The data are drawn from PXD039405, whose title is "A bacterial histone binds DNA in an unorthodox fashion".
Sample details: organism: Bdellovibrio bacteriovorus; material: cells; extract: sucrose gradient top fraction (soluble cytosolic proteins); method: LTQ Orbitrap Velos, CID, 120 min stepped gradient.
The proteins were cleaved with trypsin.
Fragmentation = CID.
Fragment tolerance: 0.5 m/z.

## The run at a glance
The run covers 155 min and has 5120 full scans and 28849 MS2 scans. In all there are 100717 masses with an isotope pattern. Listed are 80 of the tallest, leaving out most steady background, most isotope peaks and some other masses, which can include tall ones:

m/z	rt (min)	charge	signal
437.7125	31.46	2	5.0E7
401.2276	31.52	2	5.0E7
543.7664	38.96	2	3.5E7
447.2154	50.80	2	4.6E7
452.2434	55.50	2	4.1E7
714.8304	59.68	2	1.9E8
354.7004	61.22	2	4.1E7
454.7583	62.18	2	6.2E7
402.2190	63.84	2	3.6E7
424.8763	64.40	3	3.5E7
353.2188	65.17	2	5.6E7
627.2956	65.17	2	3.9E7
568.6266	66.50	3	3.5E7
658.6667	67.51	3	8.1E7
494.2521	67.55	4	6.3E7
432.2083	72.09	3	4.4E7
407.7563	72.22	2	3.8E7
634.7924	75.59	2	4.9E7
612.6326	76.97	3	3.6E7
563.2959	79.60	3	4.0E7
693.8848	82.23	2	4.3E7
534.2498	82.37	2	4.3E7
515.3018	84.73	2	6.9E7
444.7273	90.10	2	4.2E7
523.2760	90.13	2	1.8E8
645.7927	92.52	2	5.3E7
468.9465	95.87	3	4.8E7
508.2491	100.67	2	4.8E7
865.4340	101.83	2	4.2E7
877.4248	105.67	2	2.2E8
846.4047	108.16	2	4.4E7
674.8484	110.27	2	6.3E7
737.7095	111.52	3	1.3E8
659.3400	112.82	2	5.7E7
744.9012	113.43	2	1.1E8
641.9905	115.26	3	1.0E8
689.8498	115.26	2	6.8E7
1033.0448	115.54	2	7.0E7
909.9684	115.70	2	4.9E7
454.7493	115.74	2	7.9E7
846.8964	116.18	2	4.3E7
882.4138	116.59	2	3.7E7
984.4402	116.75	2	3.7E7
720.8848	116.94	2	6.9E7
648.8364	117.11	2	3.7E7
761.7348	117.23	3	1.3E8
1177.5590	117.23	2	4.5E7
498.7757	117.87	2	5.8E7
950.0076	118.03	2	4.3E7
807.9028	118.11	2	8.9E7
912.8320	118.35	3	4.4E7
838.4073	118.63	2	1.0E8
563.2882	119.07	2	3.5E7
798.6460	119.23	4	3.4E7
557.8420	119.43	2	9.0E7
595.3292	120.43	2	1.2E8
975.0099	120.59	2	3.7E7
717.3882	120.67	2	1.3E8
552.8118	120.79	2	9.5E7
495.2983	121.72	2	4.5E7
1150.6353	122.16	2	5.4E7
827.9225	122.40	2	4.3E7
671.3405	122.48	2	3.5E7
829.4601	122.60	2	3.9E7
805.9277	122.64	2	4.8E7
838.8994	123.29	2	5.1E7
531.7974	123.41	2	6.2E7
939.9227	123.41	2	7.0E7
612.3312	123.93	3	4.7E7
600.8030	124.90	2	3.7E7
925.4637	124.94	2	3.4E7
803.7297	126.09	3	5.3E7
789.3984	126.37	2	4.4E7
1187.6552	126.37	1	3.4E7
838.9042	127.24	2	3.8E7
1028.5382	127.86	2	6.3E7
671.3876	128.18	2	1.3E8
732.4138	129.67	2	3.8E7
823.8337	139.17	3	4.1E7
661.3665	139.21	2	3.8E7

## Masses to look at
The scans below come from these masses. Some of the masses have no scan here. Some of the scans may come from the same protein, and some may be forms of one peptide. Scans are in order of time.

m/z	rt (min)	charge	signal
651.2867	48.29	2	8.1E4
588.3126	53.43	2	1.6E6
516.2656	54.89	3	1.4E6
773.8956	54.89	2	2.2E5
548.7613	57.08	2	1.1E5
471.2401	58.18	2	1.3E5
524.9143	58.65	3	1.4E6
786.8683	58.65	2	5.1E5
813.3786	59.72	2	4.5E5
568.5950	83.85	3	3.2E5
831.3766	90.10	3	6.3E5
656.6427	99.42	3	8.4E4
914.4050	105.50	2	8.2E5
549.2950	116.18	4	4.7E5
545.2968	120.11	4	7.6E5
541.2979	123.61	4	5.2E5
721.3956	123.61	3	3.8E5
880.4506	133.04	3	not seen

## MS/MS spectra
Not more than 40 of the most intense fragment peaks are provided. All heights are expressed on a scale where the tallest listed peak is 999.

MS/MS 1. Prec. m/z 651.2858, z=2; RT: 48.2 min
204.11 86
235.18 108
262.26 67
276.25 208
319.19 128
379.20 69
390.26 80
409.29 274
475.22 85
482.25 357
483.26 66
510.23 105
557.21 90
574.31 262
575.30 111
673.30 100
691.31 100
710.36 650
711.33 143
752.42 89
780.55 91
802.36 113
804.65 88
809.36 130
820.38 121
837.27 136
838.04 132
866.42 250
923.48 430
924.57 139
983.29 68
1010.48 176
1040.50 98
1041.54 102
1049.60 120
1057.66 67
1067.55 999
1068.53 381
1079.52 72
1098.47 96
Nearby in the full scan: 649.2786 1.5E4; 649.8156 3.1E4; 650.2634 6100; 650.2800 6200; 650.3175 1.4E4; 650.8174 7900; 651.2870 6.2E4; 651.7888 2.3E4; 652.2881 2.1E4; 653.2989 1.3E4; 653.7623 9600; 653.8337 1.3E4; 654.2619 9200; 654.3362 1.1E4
Annotated peaks: y2 at 204.11; y3 at 319.19; y4 at 482.25; y6 at 710.36; y7 at 809.36; y8 at 866.42; y9 at 923.48; y10 at 1010.48; y11 at 1067.55; b2 at 235.18; b4 at 379.20; b8 at 691.31; b9 at 820.38; b10 at 983.29; b11 at 1098.47; y11-18 at 1049.60; b6-18 at 475.22; b7-18 at 574.31; b8-18 at 673.30; b9-18 at 802.36; y4+i at 483.26; b7-18+i at 575.30; y6+i at 711.33; y9+i at 924.57; y11+i at 1068.53
Candidate: SM[Oxidation]GSGGVVEYDGK
Match confidence: 0.99
Source protein: Putative helicase/SNF2 family domain protein (Bd1666, Q6MMG5)

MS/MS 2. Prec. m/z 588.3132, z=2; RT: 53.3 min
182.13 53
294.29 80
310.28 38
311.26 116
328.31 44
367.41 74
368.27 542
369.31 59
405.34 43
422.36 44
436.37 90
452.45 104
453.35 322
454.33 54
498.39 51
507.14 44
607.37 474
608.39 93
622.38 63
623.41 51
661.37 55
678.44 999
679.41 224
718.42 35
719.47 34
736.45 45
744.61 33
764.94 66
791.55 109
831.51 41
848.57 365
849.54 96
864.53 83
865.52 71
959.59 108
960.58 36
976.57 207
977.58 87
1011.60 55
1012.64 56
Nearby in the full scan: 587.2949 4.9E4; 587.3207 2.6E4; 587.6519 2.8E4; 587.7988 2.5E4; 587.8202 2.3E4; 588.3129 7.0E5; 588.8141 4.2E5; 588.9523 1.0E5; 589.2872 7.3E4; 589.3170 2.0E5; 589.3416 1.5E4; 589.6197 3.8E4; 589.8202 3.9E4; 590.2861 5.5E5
Annotated peaks: y2 at 294.29; y3 at 422.36; y5 at 607.37; y6 at 678.44; y7 at 791.55; y8 at 848.57; y9 at 976.57; b3 at 328.31; b5 at 498.39; y3-17 at 405.34; y6-17 at 661.37; y8-17 at 831.51; y9-17 at 959.59; b2-18 at 182.13; b3-18 at 310.28; b3-17 at 311.26; b4-17 at 368.27; b7-18 at 622.38; b8-18 at 736.45; b9-18 at 864.53; b10-18 at 1011.60; b10-17 at 1012.64; b4-17+i at 369.31; y5+i at 608.39; y6+i at 679.41; y8+i at 849.54; y9-17+i at 960.58; y9+i at 977.58
Candidate: QAQGLAANQFK
Match confidence: 0.99
Source protein: Outer membrane protein (Bd2767, Q6MJK8)

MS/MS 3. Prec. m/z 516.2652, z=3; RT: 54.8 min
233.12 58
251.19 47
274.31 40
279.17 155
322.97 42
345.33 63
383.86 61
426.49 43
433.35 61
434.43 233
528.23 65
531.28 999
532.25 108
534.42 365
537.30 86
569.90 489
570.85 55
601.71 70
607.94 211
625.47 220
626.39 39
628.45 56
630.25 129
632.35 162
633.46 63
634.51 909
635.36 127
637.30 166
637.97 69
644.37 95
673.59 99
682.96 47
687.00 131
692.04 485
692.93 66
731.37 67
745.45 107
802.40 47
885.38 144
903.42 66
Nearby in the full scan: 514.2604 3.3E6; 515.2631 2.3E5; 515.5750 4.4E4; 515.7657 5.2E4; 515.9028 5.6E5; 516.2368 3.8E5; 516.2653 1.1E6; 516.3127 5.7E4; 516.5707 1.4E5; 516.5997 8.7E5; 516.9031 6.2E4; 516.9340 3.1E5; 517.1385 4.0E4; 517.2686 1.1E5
Annotated peaks: y2 at 274.31; y3 at 345.33; y5 at 531.28; y6 at 644.37; y7 at 745.45; b4^2 at 251.19; b5 at 630.25; b6 at 731.37; b7 at 802.40; b8 at 903.42; b10^2 at 537.30; b11^2 at 601.71; b12^2 at 637.30; b8-18 at 885.38; b10-18^2 at 528.23; b12-18^2 at 628.45; b13^2 or y13-18^2 at 687.00; y5+i at 532.25
Candidate: RDQTETATLGEAVR
Match confidence: 0.99
Source protein: Outer membrane protein (Bd2767, Q6MJK8)

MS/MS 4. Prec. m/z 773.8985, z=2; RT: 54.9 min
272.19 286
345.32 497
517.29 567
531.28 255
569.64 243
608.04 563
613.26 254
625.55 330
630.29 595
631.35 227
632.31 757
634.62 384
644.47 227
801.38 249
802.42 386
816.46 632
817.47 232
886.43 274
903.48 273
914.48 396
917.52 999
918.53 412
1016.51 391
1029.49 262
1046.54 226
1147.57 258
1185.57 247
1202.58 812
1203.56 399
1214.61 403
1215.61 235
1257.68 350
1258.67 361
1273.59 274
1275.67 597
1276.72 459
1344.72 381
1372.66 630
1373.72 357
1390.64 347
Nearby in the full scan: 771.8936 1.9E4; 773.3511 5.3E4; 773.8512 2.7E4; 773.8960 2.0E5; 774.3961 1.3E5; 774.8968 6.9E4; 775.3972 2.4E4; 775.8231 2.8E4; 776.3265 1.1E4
The same neutral mass as scan 3, in a different charge state and at about the same time. Shared peaks include that scan's b5, b7, b8, y3, y5 and y6.
Annotated peaks: y3 at 345.32; y5 at 531.28; y6 at 644.47; y8 at 816.46; y9 at 917.52; y10 at 1046.54; y11 at 1147.57; y12 at 1275.67; y13 at 1390.64; b2 at 272.19; b5 at 630.29; b7 at 802.42; b8 at 903.48; b9 at 1016.51; b11 at 1202.58; b12 at 1273.59; b13 at 1372.66; y10-17 at 1029.49; b5-17 at 613.26; b8-17 at 886.43; b11-17 at 1185.57; b5+i at 631.35; y8+i at 817.47; y9+i at 918.53; b11+i at 1203.56; y12+i at 1276.72; b13+i at 1373.72
Candidate: RDQTETATLGEAVR
Match confidence: 0.99
Source protein: Outer membrane protein (Bd2767, Q6MJK8)

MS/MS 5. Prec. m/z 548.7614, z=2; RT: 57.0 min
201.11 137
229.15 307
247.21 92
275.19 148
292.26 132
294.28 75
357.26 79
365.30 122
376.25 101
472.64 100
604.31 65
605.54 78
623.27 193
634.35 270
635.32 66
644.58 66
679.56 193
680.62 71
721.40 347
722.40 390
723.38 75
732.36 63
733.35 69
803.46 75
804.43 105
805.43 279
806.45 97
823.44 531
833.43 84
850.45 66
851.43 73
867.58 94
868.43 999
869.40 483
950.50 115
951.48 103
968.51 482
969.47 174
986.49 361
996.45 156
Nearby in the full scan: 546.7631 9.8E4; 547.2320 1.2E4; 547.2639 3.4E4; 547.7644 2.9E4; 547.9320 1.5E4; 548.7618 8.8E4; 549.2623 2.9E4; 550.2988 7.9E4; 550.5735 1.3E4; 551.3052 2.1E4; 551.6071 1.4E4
Annotated peaks: y6 at 634.35; y7 at 721.40; y8 at 868.43; b2 at 229.15; b3 at 376.25; b7 at 722.40; b9 at 950.50; y3-18 at 357.26; y8-18 at 850.45; b8-18 at 833.43; a2 at 201.11; y6+i at 635.32; b7+i at 723.38; y8+i at 869.40
Candidate: VEFSGSDEVK
Match confidence: 0.99
Source protein: Putative helicase/SNF2 family domain protein (Bd1666, Q6MMG5)

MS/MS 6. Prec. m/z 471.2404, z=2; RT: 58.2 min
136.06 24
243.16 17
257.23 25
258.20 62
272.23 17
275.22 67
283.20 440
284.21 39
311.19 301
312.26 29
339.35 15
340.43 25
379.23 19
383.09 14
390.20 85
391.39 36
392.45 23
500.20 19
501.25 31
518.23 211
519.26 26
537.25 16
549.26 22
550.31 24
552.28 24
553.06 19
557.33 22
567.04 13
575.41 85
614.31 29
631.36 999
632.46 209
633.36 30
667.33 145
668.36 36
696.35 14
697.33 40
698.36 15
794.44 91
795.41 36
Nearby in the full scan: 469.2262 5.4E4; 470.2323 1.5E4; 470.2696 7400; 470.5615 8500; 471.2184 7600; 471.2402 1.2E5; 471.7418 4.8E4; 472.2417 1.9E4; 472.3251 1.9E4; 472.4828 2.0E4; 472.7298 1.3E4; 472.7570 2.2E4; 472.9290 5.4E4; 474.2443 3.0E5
Annotated peaks: y2 at 275.22; y3 at 390.20; y4 at 518.23; y5 at 631.36; y6 at 794.44; b2 at 311.19; b4 at 552.28; b5 at 667.33; b6 at 795.41; y2-18 at 257.23; y2-17 at 258.20; y4-17 at 501.25; y5-17 at 614.31; a2 at 283.20; immonium Y at 136.06; y4+i at 519.26; y5+i at 632.46; b5+i at 668.36
Candidate: FYLQDQK
Match confidence: 0.99
Source protein: Putative helicase/SNF2 family domain protein (Bd1666, Q6MMG5)

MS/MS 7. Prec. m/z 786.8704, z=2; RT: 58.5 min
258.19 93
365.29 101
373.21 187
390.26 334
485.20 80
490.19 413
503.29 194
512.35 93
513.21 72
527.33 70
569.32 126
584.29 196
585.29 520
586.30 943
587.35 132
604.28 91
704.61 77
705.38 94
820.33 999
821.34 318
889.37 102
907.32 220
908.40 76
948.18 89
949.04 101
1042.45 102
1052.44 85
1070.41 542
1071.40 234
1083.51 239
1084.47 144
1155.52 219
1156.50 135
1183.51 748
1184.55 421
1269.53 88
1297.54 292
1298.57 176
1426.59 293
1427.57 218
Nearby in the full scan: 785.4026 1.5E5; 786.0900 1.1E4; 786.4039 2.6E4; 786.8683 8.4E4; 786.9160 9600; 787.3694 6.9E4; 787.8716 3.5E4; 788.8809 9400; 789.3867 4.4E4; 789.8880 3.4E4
Annotated peaks: y3 at 390.26; y4 at 503.29; y9 at 1083.51; y11 at 1269.53; b4 at 490.19; b5 at 604.28; b6 at 705.38; b7 at 820.33; b8 at 907.32; b9 at 1070.41; b10 at 1183.51; b11 at 1297.54; b12 at 1426.59; y2-18 at 258.19; y3-17 at 373.21; b5-18 at 586.30; b8-18 at 889.37; b9-18 at 1052.44; a9 at 1042.45; a10 at 1155.52; y4-18 or y8^2 at 485.20; b5-18+i at 587.35; b7+i at 821.34; b8+i at 908.40; b9+i at 1071.40; y9+i at 1084.47; b10+i at 1184.55; b11+i at 1298.57; b12+i at 1427.57
Candidate: FRADNTDSYINEK
Match confidence: 0.99
Source protein: Glycine--tRNA ligase (glyQS, Q6MNT9)

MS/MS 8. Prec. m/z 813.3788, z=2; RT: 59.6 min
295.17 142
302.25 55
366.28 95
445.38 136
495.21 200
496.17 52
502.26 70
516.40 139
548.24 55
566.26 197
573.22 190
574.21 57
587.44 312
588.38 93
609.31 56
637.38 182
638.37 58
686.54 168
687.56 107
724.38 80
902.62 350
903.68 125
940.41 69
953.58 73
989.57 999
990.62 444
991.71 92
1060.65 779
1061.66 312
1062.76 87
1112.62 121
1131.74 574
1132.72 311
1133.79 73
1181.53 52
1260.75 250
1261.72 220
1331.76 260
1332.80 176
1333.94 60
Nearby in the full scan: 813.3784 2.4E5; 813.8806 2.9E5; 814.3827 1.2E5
Annotated peaks: y4 at 445.38; y5 at 516.40; y6 at 587.44; y7 at 686.54; y9 at 902.62; y10 at 989.57; y11 at 1060.65; y12 at 1131.74; y13 at 1260.75; y14 at 1331.76; b2 at 295.17; b3 at 366.28; b4 at 495.21; b5 at 566.26; b6 at 637.38; b7 at 724.38; b9 at 940.41; b12 at 1181.53; b5-18 at 548.24; a6 at 609.31; b4+i at 496.17; y6+i at 588.38; b6+i at 638.37; y9+i at 903.68; y10+i at 990.62; y11+i at 1061.66; y12+i at 1132.72; y13+i at 1261.72; y14+i at 1332.80
Candidate: M[Oxidation]M[Oxidation]AEAASTDVAAGQIK
Match confidence: 0.99
Source protein: Outer membrane protein (Bd2767, Q6MJK8)

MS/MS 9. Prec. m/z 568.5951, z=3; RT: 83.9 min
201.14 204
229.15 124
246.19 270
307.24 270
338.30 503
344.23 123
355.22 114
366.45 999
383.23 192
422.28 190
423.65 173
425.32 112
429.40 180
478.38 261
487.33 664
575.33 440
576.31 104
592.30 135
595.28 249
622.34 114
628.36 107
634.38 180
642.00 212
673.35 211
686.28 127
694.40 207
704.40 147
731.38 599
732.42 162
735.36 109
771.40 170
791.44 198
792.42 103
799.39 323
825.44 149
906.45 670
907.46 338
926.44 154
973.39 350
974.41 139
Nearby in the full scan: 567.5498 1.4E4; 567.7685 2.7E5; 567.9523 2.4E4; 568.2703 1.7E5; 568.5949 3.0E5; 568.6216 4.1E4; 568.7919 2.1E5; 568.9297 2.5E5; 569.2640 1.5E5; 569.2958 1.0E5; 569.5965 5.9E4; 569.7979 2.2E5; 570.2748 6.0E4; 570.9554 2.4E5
Annotated peaks: y2 at 307.24; y3 at 422.28; y5 at 634.38; y6 at 731.38; y6^2 at 366.45; b8 at 771.40; b10 at 973.39; b10^2 at 487.33; b12^2 at 592.30; b13^2 at 642.00; b10-18^2 at 478.38; y6+i at 732.42; b10+i at 974.41
Candidate: ASGHVDGFSDPLVDC[Carbamidomethyl]K
Match confidence: 0.90
Source protein: Glycine--tRNA ligase (glyQS, Q6MNT9)

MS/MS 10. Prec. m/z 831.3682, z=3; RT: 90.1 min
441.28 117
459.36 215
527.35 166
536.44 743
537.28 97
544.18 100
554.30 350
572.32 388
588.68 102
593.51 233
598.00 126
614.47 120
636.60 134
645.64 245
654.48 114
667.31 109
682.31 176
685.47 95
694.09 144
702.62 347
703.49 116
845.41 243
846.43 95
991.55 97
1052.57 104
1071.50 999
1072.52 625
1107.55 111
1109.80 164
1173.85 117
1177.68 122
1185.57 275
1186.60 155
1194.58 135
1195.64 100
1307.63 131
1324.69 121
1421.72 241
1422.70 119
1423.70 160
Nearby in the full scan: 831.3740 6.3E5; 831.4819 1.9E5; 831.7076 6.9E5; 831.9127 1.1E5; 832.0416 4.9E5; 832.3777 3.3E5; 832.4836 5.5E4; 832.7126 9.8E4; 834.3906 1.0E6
Annotated peaks: y5 at 682.31; y6 at 845.41; y8 at 1071.50; y8^2 at 536.44; y9 at 1185.57; y9^2 at 593.51; b5 at 614.47; b9 at 1107.55; b9^2 at 554.30; b10 at 1194.58; b10^2 at 598.00; b11 at 1307.63; b11^2 at 654.48; b12 at 1421.72; b18^2 at 1109.80; b12-18^2 at 702.62; b19^2 or y19-18^2 at 1173.85; y6+i at 846.43; y8+i at 1072.52; y9+i at 1186.60; b10+i at 1195.64; b12+i at 1422.70
Candidate: KEDIQTDNYSLNPEYEYDQK
Match confidence: 0.90
Source protein: Outer membrane protein (Bd2767, Q6MJK8)

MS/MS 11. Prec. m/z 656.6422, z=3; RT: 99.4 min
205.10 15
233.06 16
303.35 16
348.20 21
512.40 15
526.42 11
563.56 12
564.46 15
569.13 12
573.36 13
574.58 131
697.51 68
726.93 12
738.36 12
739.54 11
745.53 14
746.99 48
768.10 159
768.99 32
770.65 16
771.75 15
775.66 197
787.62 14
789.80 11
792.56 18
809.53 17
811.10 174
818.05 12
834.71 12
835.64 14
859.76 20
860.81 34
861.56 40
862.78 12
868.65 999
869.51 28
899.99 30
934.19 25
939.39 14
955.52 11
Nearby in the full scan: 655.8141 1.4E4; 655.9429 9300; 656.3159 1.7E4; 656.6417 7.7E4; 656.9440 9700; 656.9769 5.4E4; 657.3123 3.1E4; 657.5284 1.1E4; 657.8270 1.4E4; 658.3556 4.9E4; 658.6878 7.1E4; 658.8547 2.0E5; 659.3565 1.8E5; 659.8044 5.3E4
Annotated peaks: y12^2 at 697.51; y13^2 at 746.99; y14^2 at 775.66; y15^2 at 811.10; y16^2 at 868.65; y17^2 at 934.19; b3 at 348.20
Candidate: TMDAGVNVSSLSWDSDKR
Match confidence: 0.90
Source protein: Outer membrane protein (Bd2767, Q6MJK8)

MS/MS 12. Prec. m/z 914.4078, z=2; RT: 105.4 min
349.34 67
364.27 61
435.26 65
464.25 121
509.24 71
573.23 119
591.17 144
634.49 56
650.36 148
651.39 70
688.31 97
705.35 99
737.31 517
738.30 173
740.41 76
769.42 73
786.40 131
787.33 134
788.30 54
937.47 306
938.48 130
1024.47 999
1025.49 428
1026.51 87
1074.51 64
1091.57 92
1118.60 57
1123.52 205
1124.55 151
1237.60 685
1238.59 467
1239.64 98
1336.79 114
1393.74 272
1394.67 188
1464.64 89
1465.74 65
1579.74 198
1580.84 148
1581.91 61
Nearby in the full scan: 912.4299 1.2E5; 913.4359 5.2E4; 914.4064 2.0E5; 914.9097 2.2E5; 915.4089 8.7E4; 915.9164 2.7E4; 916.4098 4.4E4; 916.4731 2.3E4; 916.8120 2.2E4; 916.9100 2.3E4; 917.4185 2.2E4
Annotated peaks: y3 at 349.34; y4 at 464.25; y5 at 650.36; y6 at 737.31; y8 at 937.47; y9 at 1024.47; y10 at 1123.52; y11 at 1237.60; y12 at 1336.79; y13 at 1393.74; y14 at 1464.64; y15 at 1579.74; b3 at 364.27; b4 at 435.26; b6 at 591.17; b7 at 705.35; b11 at 1091.57; b6-18 at 573.23; b7-17 at 688.31; b8-18 at 786.40; b8-17 at 787.33; b11-17 at 1074.51; y5+i at 651.39; y6+i at 738.30; b8-17+i at 788.30; y8+i at 938.48; y9+i at 1025.49; y10+i at 1124.55; y11+i at 1238.59; y13+i at 1394.67; y14+i at 1465.74; y15+i at 1580.84
Candidate: TM[Oxidation]DAGVNVSSLSWDSDK
Match confidence: 0.99
Source protein: Outer membrane protein (Bd2767, Q6MJK8)

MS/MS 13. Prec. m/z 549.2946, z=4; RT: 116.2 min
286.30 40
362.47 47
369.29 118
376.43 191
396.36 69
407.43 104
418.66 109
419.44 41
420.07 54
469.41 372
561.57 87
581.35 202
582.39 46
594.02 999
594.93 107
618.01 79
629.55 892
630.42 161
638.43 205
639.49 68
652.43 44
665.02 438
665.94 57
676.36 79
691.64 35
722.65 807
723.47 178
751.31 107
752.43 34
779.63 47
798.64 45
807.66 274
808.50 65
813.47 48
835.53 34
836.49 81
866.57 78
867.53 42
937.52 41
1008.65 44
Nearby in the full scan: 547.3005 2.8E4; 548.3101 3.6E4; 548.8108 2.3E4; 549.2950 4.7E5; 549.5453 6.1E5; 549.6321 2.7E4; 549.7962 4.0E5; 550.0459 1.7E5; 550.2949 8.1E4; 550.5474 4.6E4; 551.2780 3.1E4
Annotated peaks: y5 at 676.36; y6 at 813.47; y6^2 at 407.43; y9^2 at 594.02; y10^2 at 629.55; y11^2 at 665.02; y12^2 at 722.65; y14^2 at 807.66; b3 at 369.29; b5 at 581.35; b6 at 638.43; b7^2 at 376.43; b8 at 866.57; b9 at 937.52; b9^2 at 469.41; b10 at 1008.65; b11^2 at 561.57; b12^2 at 618.01; b13^2 at 691.64; b5+i at 582.39; b6+i at 639.49; b8+i at 867.53
Candidate: RPDIVGLDAAILM[Oxidation]HPM[Oxidation]VWK
Match confidence: 0.99
Source protein: Glycine--tRNA ligase (glyQS, Q6MNT9)

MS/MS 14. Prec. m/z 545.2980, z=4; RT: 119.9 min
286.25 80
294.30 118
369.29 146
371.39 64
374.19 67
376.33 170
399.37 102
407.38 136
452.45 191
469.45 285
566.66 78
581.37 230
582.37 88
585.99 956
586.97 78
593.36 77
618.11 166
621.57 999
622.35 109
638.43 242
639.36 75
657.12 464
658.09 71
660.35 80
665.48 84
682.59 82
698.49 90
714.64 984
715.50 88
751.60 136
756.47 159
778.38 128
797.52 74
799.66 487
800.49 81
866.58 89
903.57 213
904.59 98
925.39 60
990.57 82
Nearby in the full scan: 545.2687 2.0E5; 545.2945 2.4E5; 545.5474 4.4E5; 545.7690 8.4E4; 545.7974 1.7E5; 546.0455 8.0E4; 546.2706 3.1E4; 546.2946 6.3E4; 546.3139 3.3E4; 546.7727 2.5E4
Compared with scan 13, the neutral mass is about 15.99 Da lighter. The peaks in common include that scan's b3, b5, b6, b7^2, b8, b9^2 and b12^2. Shifted by that mass, divided by the ion's charge: that scan's y5 to 660.35, y6 to 797.52, y6^2 to 399.37, y9^2 to 585.99, y10^2 to 621.57.
Annotated peaks: y5 at 660.35; y6 at 797.52; y6^2 at 399.37; y9^2 at 585.99; y10^2 at 621.57; y11^2 at 657.12; y12^2 at 714.64; y14^2 at 799.66; y15^3 at 566.66; b3 at 369.29; b5 at 581.37; b6 at 638.43; b7^2 at 376.33; b8 at 866.58; b9^2 at 469.45; b12^2 at 618.11; b13-18^2 at 682.59; b5+i at 582.37; b6+i at 639.36
Candidate: RPDIVGLDAAILM[Oxidation]HPMVWK
Match confidence: 0.85
Alternatives: RPDIVGLDAAILMHPM[Oxidation]VWK (confidence 0.15)
The doubt is over which residue is modified.
Source protein: Glycine--tRNA ligase (glyQS, Q6MNT9)

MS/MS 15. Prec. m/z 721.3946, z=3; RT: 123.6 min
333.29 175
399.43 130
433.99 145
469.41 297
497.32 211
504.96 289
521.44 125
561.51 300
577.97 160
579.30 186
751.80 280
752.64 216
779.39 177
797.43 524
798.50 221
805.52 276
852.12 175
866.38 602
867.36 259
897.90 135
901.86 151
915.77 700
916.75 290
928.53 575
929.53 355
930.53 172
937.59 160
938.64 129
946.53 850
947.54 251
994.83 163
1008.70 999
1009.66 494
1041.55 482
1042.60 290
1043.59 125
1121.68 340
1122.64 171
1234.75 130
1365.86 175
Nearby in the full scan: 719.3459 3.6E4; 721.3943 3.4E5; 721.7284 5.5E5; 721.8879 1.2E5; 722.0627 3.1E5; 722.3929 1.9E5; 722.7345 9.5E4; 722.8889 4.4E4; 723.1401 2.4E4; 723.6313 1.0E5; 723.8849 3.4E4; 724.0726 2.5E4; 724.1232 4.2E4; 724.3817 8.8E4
Compared with scan 14, the neutral mass is about 16.00 Da lighter. The peaks in common include scan 14's b9^2, y6 and y6^2.
Annotated peaks: y2 at 333.29; y6 at 797.43; y6^2 at 399.43; y7 at 928.53; y8 at 1041.55; y8^2 at 521.44; y16^2 at 897.90; b8^2 at 433.99; b9 at 937.59; b9^2 at 469.41; b10^2 at 504.96; b11 at 1121.68; b11^2 at 561.51; b12 at 1234.75; b13 at 1365.86; b14^2 at 751.80; b17^2 at 915.77; y6-18 at 779.39; y18-18^2 at 994.83; y9^2 or b16^3 at 577.97; b16^2 or b8 at 866.38; b18^2 or b10 at 1008.70; y6+i at 798.50; y7+i at 929.53; y8+i at 1042.60; b11+i at 1122.64
Candidate: RPDIVGLDAAILMHPMVWK
Match confidence: 0.99
Source protein: Glycine--tRNA ligase (glyQS, Q6MNT9)

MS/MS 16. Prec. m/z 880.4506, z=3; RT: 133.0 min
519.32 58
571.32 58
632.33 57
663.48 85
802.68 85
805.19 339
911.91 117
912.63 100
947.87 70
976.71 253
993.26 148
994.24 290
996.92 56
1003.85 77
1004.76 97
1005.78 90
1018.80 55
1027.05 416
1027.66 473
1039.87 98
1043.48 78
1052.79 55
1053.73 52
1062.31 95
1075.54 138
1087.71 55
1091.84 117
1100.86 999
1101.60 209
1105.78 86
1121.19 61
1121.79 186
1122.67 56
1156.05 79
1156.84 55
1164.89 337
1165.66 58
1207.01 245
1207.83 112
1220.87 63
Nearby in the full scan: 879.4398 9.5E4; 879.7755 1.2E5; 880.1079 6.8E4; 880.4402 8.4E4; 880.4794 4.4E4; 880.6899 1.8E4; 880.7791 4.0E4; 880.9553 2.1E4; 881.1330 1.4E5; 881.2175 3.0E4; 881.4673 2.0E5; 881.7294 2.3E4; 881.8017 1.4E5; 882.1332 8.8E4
Annotated peaks: no assignments
Candidate: no peptide assigned

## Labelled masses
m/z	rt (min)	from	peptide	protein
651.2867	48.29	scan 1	SM[Oxidation]GSGGVVEYDGK	Putative helicase/SNF2 family domain protein (Q6MMG5)
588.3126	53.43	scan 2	QAQGLAANQFK	Outer membrane protein (Q6MJK8)
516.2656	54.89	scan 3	RDQTETATLGEAVR	Outer membrane protein (Q6MJK8)
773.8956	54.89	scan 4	RDQTETATLGEAVR	Outer membrane protein (Q6MJK8)
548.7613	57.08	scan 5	VEFSGSDEVK	Putative helicase/SNF2 family domain protein (Q6MMG5)
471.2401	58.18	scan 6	FYLQDQK	Putative helicase/SNF2 family domain protein (Q6MMG5)
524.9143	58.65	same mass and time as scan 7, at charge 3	FRADNTDSYINEK	glyQS
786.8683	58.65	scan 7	FRADNTDSYINEK	glyQS
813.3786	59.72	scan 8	M[Oxidation]M[Oxidation]AEAASTDVAAGQIK	Outer membrane protein (Q6MJK8)
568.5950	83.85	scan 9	ASGHVDGFSDPLVDC[Carbamidomethyl]K	glyQS
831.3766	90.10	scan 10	KEDIQTDNYSLNPEYEYDQK	Outer membrane protein (Q6MJK8)
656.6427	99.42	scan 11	TMDAGVNVSSLSWDSDKR	Outer membrane protein (Q6MJK8)
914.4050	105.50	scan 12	TM[Oxidation]DAGVNVSSLSWDSDK	Outer membrane protein (Q6MJK8)
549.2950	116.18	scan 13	RPDIVGLDAAILM[Oxidation]HPM[Oxidation]VWK	glyQS
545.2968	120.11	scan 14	RPDIVGLDAAILM[Oxidation]HPMVWK (site uncertain)	glyQS
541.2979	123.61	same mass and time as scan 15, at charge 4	RPDIVGLDAAILMHPMVWK	glyQS
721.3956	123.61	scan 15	RPDIVGLDAAILMHPMVWK	glyQS
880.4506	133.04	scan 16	unknown	-

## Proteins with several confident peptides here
- Scans 1, 5 and 6: 3 peptides of Putative helicase/SNF2 family domain protein (Bd1666, Q6MMG5). These scans cover residues 318-324, 347-356 and 757-769 of its 1330 residues.
- Scans 2, 3, 4, 8, 10, 11 and 12: 6 peptides of Outer membrane protein (Bd2767, Q6MJK8). These scans cover residues 98-108, 121-140, 178-208 and 253-268 of its 280 residues.
- Scans 7, 9, 13, 14 and 15: 3 peptides of Glycine--tRNA ligase (glyQS, Q6MNT9). These scans cover residues 60-94 and 100-112 of its 446 residues.